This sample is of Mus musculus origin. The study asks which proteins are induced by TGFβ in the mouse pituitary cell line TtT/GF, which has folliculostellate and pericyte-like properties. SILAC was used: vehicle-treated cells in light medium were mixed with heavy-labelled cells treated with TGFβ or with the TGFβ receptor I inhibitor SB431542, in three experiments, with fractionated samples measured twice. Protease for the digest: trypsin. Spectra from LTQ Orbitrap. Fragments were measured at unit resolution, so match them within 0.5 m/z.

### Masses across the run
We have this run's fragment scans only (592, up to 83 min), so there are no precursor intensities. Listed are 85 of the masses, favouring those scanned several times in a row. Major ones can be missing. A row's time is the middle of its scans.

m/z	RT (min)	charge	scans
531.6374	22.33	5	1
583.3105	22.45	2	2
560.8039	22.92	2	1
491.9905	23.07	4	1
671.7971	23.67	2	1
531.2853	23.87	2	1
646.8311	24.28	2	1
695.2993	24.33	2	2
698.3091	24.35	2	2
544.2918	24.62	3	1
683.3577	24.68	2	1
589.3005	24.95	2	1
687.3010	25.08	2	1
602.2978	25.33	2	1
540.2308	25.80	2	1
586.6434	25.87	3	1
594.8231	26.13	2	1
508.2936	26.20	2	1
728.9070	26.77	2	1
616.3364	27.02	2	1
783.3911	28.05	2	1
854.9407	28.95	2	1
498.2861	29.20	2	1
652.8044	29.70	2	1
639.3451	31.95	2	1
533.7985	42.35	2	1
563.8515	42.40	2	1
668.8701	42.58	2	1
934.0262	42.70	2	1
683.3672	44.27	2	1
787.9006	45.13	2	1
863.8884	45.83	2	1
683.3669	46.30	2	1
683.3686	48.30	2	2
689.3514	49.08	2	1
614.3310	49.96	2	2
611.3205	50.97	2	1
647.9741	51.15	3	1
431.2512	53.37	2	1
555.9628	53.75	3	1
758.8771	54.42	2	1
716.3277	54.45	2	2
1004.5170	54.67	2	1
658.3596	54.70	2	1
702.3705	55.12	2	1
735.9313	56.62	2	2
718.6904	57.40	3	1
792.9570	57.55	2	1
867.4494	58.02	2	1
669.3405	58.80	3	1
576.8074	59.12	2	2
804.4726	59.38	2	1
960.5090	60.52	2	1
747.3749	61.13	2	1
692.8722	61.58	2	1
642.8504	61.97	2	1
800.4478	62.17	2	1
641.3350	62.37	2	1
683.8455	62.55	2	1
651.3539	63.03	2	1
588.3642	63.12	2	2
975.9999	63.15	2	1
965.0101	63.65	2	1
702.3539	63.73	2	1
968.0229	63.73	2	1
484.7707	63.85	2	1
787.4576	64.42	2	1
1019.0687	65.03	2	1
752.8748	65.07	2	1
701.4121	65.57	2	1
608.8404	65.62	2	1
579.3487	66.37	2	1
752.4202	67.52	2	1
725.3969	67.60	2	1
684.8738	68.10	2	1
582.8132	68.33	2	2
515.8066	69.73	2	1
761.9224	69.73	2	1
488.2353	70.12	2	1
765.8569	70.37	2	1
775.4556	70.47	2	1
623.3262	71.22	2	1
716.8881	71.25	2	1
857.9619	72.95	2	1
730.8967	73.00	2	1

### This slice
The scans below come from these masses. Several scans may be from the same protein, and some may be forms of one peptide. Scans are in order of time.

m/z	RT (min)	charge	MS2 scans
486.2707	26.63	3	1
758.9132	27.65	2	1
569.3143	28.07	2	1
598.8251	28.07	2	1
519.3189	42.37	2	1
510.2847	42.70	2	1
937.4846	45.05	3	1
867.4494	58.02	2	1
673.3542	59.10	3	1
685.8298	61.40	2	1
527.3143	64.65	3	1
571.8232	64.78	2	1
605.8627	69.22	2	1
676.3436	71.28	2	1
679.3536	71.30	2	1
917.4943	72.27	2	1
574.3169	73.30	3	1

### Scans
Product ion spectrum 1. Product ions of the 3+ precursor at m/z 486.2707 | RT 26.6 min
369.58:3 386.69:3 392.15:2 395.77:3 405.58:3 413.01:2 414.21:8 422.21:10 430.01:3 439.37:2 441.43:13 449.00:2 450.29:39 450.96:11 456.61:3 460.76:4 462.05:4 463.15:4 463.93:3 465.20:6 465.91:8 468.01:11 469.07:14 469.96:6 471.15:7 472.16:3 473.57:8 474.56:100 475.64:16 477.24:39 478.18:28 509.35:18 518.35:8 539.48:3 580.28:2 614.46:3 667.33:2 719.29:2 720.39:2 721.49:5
Candidate: QVQHILASASPSGR(+6) 0.55; alternatively none of these 0.45
Protein: Protein transport protein Sec31A (Sec31a, Q3UPL0), if the peptide is right
Fragment matches:
- 422.21: y4+
- 509.35: y5+
- 580.28: y6+
- 667.33: y7+
- 719.29: b6+
- 465.91: b9-H2O++

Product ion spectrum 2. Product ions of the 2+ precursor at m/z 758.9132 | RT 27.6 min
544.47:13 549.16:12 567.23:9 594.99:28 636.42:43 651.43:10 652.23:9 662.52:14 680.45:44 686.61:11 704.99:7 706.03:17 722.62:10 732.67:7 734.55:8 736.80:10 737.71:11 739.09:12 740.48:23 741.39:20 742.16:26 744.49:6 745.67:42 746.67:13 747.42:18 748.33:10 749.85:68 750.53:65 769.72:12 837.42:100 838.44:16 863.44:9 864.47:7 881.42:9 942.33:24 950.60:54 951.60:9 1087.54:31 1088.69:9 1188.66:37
Candidate: NTITHISNPGTVTR(+6) 0.99
Protein: Smoothelin (Smtn, Q921U8)
Fragment matches:
- 636.42: y6+
- 837.42: y8+
- 950.60: y9+
- 1087.54: y10+
- 544.47: y10++
- 1188.66: y11+
- 594.99: y11++
- 651.43: y12++
- 567.23: b5+
- 680.45: b6+
- 881.42: b8+
- 863.44: b8-H2O+
- 749.85: precursor-H2O++
- 838.44: y8+ isotope
- 951.60: y9+ isotope
- 1088.69: y10+ isotope

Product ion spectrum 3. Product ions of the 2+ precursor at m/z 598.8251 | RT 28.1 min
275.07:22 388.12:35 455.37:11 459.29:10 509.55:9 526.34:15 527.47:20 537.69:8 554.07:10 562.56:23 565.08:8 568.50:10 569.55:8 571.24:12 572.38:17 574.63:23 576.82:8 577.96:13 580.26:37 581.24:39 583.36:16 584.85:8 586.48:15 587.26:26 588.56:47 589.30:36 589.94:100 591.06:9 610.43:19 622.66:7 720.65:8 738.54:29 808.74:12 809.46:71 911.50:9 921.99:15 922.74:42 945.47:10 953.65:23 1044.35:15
Candidate: NC(cam)IAQTSAVVK(+6) 0.99
Protein: Protein MIX23 (Mix23, Q8R3Q6)
Fragment matches:
- 610.43: y6+
- 738.54: y7+
- 809.46: y8+
- 922.74: y9+
- 275.07: b2+
- 388.12: b3+
- 459.29: b4+
- 587.26: b5+
- 945.47: b9+
- 589.94: precursor-H2O++

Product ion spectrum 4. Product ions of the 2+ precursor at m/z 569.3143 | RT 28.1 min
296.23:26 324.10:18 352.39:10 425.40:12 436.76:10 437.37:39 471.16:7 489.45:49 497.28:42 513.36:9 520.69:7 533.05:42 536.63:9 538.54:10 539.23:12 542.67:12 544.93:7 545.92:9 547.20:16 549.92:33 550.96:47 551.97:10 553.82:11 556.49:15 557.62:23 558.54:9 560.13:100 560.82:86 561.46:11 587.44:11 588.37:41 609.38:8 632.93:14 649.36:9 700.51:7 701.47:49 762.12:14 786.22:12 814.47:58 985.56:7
Candidate: C(cam)YLLVHQAK(+6) 0.99
Protein: RNA cytosine C(5)-methyltransferase NSUN2 (Nsun2, Q1HFZ0)
Fragment matches:
- 352.39: y3+
- 588.37: y5+
- 701.47: y6+
- 814.47: y7+
- 324.10: b2+
- 437.37: b3+
- 649.36: b5+
- 786.22: b6+
- 985.56: b8+
- 471.16: y4-H2O+
- 296.23: a2+
- 489.45: y4+ or y8++
- 560.13: precursor-H2O++

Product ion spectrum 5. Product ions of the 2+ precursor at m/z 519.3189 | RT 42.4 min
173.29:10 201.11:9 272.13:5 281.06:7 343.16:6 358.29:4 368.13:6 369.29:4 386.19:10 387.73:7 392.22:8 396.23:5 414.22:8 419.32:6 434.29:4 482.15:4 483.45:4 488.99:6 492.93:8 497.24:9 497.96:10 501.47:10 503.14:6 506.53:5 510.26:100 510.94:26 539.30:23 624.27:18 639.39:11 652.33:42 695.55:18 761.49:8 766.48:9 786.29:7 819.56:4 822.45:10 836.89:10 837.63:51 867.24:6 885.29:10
Candidate: SIAAATSALVK(+6) 0.99
Protein: Talin-1 (Tln1, P26039) (or a close relative)
Fragment matches:
- 624.27: y6+
- 695.55: y7+
- 766.48: y8+
- 837.63: y9+
- 201.11: b2+
- 272.13: b3+
- 343.16: b4+
- 414.22: b5+
- 786.29: b9+
- 885.29: b10+
- 819.56: y9-H2O+
- 396.23: b5-H2O+
- 497.24: b6-H2O+
- 173.29: a2+
- 386.19: a5+
- 510.26: precursor-H2O++

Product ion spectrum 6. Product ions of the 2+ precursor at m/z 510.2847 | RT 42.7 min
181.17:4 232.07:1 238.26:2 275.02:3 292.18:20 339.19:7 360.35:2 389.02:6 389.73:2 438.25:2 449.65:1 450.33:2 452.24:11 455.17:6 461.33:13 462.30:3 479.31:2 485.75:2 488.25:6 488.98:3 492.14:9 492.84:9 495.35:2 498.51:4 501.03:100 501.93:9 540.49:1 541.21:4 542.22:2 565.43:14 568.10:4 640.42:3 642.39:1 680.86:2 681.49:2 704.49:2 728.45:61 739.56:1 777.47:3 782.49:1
Candidate: YQYLLTGR(+6) 0.99
Protein: Metalloproteinase inhibitor 3 (Timp3, P39876)
Fragment matches:
- 181.17: y1+
- 339.19: y3+
- 452.24: y4+
- 565.43: y5+
- 728.45: y6+
- 292.18: b2+
- 455.17: b3+
- 681.49: b5+
- 275.02: b2-NH3+
- 438.25: b3-NH3+
- 501.03: precursor-H2O++

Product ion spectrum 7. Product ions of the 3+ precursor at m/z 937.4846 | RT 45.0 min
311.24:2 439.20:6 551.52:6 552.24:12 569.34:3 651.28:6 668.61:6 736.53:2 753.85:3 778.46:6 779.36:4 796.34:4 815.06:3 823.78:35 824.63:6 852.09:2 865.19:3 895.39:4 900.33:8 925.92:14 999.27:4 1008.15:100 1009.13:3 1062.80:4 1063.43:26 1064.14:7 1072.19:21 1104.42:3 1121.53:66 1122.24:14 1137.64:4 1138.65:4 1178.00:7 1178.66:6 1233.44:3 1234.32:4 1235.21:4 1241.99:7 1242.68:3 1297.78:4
Candidate: QAQQIVQPQSPVAVSQSK(+6)PGC(cam)FDNGK(+6) 0.90
Protein: Fibronectin (Fn1, P11276)
Fragment matches:
- 900.33: y8+
- 1121.53: y10+
- 753.85: y14++
- 852.09: y16++
- 895.39: y17++
- 1008.15: y19++
- 1072.19: y20++
- 569.34: b5+
- 796.34: b7+
- 552.24: b5-NH3+
- 651.28: b6-NH3+
- 778.46: b7-H2O+
- 1235.21: b23-H2O++
- 1063.43: y20-NH3++ or y20-H2O++

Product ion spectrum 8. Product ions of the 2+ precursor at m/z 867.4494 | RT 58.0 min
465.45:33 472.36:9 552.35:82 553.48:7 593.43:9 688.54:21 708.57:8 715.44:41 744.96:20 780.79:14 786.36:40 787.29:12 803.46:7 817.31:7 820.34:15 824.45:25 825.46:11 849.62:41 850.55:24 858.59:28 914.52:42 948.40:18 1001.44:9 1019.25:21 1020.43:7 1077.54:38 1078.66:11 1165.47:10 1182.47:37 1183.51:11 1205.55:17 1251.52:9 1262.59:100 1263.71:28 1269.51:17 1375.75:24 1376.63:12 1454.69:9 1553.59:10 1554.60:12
Candidate: SSAILGQYQAYSGQVR(+6) 0.99
Protein: GDH/6PGL endoplasmic bifunctional protein (H6pd, Q8CFX1)
Fragment matches:
- 465.45: y4+
- 552.35: y5+
- 715.44: y6+
- 786.36: y7+
- 914.52: y8+
- 1077.54: y9+
- 1205.55: y10+
- 1262.59: y11+
- 1375.75: y12+
- 688.54: y12++
- 744.96: y13++
- 780.79: y14++
- 472.36: b5+
- 820.34: b8+
- 948.40: b9+
- 1019.25: b10+
- 1182.47: b11+
- 1269.51: b12+
- 1454.69: b14+
- 1553.59: b15+
- 803.46: b8-NH3+
- 1001.44: b10-H2O+
- 1165.47: b11-NH3+
- 1251.52: b12-H2O+
- 858.59: precursor-H2O++
- 553.48: y5+ isotope
- 787.29: y7+ isotope
- 1020.43: b10+ isotope
- 1078.66: y9+ isotope
- 1183.51: b11+ isotope
- 1263.71: y11+ isotope
- 1376.63: y12+ isotope

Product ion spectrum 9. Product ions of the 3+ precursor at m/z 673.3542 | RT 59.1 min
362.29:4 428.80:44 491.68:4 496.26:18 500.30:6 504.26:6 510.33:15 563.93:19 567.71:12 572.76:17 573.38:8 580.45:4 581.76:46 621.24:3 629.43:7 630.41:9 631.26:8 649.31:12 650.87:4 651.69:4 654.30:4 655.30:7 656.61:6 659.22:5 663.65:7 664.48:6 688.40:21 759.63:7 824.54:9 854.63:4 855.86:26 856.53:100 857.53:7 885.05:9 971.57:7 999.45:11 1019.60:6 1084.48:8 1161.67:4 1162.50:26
Candidate: SNC(cam)K(+6)PSTFAYPAPLEVPK(+6) 0.90
Protein: 26S proteasome non-ATPase regulatory subunit 1 (Psmd1, Q3TXS7)
Fragment matches:
- 688.40: y6+
- 856.53: y8+
- 428.80: y8++
- 1019.60: y9+
- 510.33: y9++
- 496.26: b4+
- 999.45: b9+
- 500.30: b9++
- 1162.50: b10+
- 581.76: b10++
- 630.41: b11++
- 885.05: b16++
- 572.76: b10-H2O++
- 621.24: b11-H2O++
- 573.38: y5-H2O+ or b10-NH3++
- 857.53: y8+ isotope

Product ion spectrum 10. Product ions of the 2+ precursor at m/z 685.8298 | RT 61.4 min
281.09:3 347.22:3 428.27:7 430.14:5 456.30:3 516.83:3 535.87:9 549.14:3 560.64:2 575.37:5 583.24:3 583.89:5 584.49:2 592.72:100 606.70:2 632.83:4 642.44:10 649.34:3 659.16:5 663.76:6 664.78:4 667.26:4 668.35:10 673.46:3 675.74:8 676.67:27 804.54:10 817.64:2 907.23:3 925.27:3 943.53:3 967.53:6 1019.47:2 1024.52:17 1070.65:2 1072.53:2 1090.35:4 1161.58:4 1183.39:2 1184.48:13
Candidate: SVC(cam)GYQTFFAGK(+6) 0.99
Protein: N-acetylglucosamine-6-sulfatase (Gns, Q8BFR4)
Fragment matches:
- 281.09: y3+
- 428.27: y4+
- 575.37: y5+
- 804.54: y7+
- 967.53: y8+
- 1024.52: y9+
- 1184.48: y10+
- 592.72: y10++
- 642.44: y11++
- 347.22: b3+
- 943.53: b8+
- 1090.35: b9+
- 1161.58: b10+
- 549.14: b5-H2O+
- 925.27: b8-H2O+
- 1072.53: b9-H2O+
- 667.26: a6+

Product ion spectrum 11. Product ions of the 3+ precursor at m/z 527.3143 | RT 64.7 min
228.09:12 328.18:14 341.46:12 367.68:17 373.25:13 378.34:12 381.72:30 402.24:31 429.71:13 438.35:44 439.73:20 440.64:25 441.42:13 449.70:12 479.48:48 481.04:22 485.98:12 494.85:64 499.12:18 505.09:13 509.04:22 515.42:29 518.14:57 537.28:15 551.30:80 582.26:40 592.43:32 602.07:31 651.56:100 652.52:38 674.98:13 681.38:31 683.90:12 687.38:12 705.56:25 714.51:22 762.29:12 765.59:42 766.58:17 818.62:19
Candidate: NVSHNPLLLLTPQK(+6) 0.99
Protein: Cytosolic phospholipase A2 (Pla2g4a, P47713)
Fragment matches:
- 378.34: y3+
- 479.48: y4+
- 592.43: y5+
- 705.56: y6+
- 818.62: y7+
- 683.90: y12++
- 381.72: b7++
- 494.85: b9++
- 551.30: b10++
- 602.07: b11++
- 714.51: b13++
- 674.98: y12-H2O++
- 485.98: b9-H2O++
- 438.35: b8++ or b4+

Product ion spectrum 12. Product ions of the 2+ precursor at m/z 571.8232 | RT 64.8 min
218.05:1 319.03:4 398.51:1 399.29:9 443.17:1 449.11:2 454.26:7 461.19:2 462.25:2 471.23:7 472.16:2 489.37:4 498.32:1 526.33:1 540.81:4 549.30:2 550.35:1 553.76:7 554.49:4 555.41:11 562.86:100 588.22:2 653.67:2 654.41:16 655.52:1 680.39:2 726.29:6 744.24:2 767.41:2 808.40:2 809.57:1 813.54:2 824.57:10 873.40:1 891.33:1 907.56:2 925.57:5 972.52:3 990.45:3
Candidate: C(cam)GTGIVGVFVK(+6) 0.99
Protein: PDZ and LIM domain protein 1 (Pdlim1, O70400)
Fragment matches:
- 399.29: y3+
- 555.41: y5+
- 654.41: y6+
- 767.41: y7+
- 824.57: y8+
- 925.57: y9+
- 319.03: b3+
- 489.37: b5+
- 588.22: b6+
- 744.24: b8+
- 990.45: b10+
- 454.26: y9-H2O++
- 471.23: b5-H2O+
- 726.29: b8-H2O+
- 972.52: b10-H2O+
- 461.19: a5+
- 562.86: precursor-H2O++
- 472.16: b5-H2O+ isotope
- 655.52: y6+ isotope

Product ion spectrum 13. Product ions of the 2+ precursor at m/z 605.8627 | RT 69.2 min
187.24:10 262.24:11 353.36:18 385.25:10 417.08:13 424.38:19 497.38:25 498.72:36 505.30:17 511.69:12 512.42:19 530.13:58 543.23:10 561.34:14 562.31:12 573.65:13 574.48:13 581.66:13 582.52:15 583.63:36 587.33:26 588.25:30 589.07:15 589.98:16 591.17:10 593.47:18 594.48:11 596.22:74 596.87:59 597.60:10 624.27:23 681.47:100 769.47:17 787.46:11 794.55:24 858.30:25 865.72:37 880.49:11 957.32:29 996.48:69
Candidate: VEVKAPGIIER 0.65; alternatively none of these 0.35
Protein: a variant or close relative of ATP synthase F(1) complex subunit alpha, mitochondrial (Atp5f1a, Q03265), if the peptide is right
Fragment matches:
- 417.08: y3+
- 530.13: y4+
- 587.33: y5+
- 624.27: b6+
- 681.47: b7+
- 794.55: b8+
- 596.87: precursor-H2O++

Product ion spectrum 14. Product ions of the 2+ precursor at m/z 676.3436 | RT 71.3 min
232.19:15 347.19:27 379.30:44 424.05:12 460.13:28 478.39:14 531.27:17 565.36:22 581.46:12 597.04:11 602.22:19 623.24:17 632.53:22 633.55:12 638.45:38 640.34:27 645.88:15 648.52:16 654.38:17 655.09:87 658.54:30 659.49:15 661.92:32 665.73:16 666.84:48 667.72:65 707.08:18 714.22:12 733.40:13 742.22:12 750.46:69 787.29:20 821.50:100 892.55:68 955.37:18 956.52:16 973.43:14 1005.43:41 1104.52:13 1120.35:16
Candidate: C(cam)SVLAAANSVFGR 0.99
Protein: DNA replication licensing factor MCM5 (Mcm5, P49718)
Fragment matches:
- 232.19: y2+
- 379.30: y3+
- 478.39: y4+
- 565.36: y5+
- 750.46: y7+
- 821.50: y8+
- 892.55: y9+
- 1005.43: y10+
- 1104.52: y11+
- 347.19: b3+
- 460.13: b4+
- 531.27: b5+
- 602.22: b6+
- 787.29: b8+
- 973.43: b10+
- 733.40: y7-NH3+
- 955.37: b10-H2O+
- 667.72: precursor-H2O++

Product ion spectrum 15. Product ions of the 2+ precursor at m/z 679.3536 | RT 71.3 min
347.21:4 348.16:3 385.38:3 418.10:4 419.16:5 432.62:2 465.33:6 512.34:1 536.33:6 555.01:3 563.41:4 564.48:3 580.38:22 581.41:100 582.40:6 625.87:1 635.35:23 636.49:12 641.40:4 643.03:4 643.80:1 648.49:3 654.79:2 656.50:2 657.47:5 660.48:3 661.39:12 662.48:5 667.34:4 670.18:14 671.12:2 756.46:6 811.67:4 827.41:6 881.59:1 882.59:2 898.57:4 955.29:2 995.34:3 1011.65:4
Compared with scan 14, the neutral mass is about 6.02 Da heavier. The peaks in common include scan 14's b3+. Shifted by that mass: that scan's y3+ to 385.38, y7+ to 756.46, y8+ to 827.41, y9+ to 898.57, y10+ to 1011.65.
Candidate: C(cam)SVLAAANSVFGR(+6) 0.80; alternatively none of these 0.20
Protein: DNA replication licensing factor MCM5 (Mcm5, P49718), if the peptide is right
Fragment matches:
- 385.38: y3+
- 756.46: y7+
- 827.41: y8+
- 898.57: y9+
- 1011.65: y10+
- 347.21: b3+
- 667.34: y6-H2O+
- 670.18: precursor-H2O++

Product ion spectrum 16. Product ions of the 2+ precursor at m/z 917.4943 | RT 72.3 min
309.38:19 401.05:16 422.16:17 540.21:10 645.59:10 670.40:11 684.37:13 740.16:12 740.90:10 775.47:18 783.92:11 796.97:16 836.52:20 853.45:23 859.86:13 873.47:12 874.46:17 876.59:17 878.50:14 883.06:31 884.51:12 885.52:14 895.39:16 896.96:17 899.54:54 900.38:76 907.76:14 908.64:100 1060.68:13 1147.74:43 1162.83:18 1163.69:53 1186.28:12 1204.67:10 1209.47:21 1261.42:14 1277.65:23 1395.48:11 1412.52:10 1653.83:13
Candidate: QLIMANPQM(ox)QQLIQR(+6) 0.65; alternatively QLIM(ox)ANPQMQQLIQR(+6) 0.30
Protein: Ubiquilin-1 (Ubqln1, Q8R317) (or a close relative)
Fragment matches, taking the likeliest candidate:
- 309.38: y2+
- 422.16: y3+
- 1163.69: y9+
- 1277.65: y10+
- 796.97: y13++
- 853.45: y14++
- 1412.52: b12+
- 1653.83: b14+
- 645.59: y5-H2O+
- 540.21: b5-NH3+
- 878.50: b8-H2O+
- 908.64: precursor-H2O++

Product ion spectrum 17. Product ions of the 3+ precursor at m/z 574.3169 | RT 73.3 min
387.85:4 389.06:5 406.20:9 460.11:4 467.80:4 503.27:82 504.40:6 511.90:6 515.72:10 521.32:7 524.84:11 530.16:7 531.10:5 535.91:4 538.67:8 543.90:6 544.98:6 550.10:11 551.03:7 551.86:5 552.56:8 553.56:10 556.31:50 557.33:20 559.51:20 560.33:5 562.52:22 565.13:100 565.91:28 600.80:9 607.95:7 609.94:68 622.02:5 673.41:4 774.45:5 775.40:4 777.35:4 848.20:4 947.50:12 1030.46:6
Candidate: SSGPTSLFAVTVAPPGAR(+6) 0.90
Protein: Heterogeneous nuclear ribonucleoprotein U (Hnrnpu, Q8VEK3)
Fragment matches:
- 406.20: y4+
- 503.27: y5+
- 673.41: y7+
- 774.45: y8+
- 387.85: y8++
- 777.35: b8+
- 848.20: b9+
- 947.50: b10+
- 524.84: b11++
- 609.94: b13++
- 556.31: y6-H2O+
- 1030.46: b11-H2O+
- 515.72: b11-H2O++
- 565.13: b12-H2O++
- 600.80: b13-H2O++
- 504.40: y5+ isotope
- 557.33: y6-H2O+ isotope

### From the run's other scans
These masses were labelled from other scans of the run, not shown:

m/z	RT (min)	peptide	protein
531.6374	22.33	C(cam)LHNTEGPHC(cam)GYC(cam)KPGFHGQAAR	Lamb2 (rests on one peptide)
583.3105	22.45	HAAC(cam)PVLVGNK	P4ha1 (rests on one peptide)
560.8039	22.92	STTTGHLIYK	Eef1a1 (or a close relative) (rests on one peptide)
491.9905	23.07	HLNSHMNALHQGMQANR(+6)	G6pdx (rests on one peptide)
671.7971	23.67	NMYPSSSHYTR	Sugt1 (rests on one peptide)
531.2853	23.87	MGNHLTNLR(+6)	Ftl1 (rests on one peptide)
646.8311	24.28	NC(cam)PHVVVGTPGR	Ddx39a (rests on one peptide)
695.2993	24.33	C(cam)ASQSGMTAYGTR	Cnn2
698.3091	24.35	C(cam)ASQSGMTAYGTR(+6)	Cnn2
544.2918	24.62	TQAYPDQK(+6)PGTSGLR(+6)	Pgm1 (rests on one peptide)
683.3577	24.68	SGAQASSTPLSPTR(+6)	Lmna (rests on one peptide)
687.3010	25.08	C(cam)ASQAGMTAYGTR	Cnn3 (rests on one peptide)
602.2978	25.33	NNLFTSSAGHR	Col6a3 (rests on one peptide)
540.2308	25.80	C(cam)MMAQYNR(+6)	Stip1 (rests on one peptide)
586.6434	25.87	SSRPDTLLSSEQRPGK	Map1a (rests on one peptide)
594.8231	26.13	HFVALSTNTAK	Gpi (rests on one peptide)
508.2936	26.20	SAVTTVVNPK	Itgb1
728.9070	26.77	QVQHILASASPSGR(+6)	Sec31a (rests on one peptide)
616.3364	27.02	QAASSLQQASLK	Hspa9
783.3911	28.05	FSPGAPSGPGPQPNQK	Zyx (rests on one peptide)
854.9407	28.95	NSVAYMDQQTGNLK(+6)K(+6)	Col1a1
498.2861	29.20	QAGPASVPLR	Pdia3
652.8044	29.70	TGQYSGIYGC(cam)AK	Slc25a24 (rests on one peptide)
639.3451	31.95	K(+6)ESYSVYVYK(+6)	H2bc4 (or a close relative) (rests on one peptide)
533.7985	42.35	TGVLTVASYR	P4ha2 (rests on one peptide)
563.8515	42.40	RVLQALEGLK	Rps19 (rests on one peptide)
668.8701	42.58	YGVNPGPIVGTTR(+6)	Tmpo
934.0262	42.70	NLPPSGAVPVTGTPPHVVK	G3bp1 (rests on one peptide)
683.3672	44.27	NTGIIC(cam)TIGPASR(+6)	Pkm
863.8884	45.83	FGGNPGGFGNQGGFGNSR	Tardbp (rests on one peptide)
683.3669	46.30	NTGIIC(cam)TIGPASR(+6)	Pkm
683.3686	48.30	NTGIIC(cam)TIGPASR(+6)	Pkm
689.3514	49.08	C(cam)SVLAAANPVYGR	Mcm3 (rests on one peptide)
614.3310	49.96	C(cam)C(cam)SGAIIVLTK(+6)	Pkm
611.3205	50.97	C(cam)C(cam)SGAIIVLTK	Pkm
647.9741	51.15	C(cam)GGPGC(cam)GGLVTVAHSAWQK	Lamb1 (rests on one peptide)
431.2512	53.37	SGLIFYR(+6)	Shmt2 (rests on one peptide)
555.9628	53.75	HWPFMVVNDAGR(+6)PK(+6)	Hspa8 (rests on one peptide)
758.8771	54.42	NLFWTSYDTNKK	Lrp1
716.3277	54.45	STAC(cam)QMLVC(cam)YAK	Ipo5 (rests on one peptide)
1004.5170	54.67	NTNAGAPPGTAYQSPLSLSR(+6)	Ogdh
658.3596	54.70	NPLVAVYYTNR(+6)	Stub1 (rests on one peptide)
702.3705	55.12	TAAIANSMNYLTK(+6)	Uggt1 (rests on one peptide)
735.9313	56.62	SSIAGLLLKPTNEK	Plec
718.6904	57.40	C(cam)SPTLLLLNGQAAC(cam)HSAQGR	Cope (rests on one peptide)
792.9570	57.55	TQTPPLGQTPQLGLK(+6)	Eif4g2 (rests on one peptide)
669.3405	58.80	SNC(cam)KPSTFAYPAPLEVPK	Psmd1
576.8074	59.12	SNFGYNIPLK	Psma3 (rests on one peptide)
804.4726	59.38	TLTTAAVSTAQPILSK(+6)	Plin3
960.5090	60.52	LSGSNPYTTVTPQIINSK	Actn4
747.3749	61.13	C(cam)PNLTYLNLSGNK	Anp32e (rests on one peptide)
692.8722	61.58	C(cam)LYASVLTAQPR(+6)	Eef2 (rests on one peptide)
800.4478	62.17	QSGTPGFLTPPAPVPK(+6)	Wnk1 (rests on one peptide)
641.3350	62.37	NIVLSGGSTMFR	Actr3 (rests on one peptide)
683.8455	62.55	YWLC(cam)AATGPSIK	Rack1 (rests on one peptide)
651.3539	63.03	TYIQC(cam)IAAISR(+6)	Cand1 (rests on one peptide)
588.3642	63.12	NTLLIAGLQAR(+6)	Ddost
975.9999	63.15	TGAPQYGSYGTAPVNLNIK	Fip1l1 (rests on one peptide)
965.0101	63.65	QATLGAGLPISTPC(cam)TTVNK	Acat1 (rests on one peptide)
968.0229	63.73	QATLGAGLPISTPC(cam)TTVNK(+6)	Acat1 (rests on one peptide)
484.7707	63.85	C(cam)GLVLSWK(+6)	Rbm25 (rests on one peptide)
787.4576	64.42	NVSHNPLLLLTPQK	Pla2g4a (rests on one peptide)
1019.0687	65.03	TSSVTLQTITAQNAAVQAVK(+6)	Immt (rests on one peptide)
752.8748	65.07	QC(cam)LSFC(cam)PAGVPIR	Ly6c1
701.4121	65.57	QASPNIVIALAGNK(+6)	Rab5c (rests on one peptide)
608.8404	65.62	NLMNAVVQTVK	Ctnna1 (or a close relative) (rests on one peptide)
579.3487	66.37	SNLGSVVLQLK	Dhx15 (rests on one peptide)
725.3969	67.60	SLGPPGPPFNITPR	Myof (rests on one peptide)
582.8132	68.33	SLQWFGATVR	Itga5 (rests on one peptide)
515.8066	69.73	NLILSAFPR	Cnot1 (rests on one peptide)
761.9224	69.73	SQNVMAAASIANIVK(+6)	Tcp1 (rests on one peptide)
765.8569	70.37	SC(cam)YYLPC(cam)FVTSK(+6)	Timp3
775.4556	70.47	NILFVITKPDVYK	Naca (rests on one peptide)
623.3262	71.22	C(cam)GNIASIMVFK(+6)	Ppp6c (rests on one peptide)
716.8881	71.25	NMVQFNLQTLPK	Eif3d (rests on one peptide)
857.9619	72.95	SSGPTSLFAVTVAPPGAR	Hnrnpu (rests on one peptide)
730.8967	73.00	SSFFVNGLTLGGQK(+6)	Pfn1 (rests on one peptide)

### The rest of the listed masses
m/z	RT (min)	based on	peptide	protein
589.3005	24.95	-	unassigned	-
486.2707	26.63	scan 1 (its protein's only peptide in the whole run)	QVQHILASASPSGR(+6) (uncertain)	Sec31a, if the peptide is right (rests on one peptide)
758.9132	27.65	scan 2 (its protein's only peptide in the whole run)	NTITHISNPGTVTR(+6)	Smtn (rests on one peptide)
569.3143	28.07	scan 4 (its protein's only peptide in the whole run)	C(cam)YLLVHQAK(+6)	Nsun2 (rests on one peptide)
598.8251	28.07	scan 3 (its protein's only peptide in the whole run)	NC(cam)IAQTSAVVK(+6)	Mix23 (rests on one peptide)
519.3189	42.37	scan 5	SIAAATSALVK(+6)	Tln1 (or a close relative)
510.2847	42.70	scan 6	YQYLLTGR(+6)	Timp3
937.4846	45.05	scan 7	QAQQIVQPQSPVAVSQSK(+6)PGC(cam)FDNGK(+6)	Fn1
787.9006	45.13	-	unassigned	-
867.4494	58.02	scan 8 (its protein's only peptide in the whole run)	SSAILGQYQAYSGQVR(+6)	H6pd (rests on one peptide)
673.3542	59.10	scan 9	SNC(cam)K(+6)PSTFAYPAPLEVPK(+6)	Psmd1
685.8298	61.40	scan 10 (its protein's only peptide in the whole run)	SVC(cam)GYQTFFAGK(+6)	Gns (rests on one peptide)
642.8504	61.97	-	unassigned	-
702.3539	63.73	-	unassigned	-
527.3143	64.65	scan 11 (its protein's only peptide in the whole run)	NVSHNPLLLLTPQK(+6)	Pla2g4a (rests on one peptide)
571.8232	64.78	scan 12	C(cam)GTGIVGVFVK(+6)	Pdlim1
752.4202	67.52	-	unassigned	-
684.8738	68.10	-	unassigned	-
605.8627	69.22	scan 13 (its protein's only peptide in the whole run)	VEVKAPGIIER (uncertain)	a variant or close relative of Atp5f1a, if the peptide is right (rests on one peptide)
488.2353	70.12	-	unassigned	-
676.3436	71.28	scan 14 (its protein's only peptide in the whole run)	C(cam)SVLAAANSVFGR	Mcm5 (rests on one peptide)
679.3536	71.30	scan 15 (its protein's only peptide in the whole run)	C(cam)SVLAAANSVFGR(+6) (uncertain)	Mcm5, if the peptide is right (rests on one peptide)
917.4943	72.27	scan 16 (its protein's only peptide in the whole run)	QLIMANPQM(ox)QQLIQR(+6) (site uncertain)	Ubqln1 (or a close relative) (rests on one peptide)
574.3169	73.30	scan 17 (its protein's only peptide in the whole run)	SSGPTSLFAVTVAPPGAR(+6)	Hnrnpu (rests on one peptide)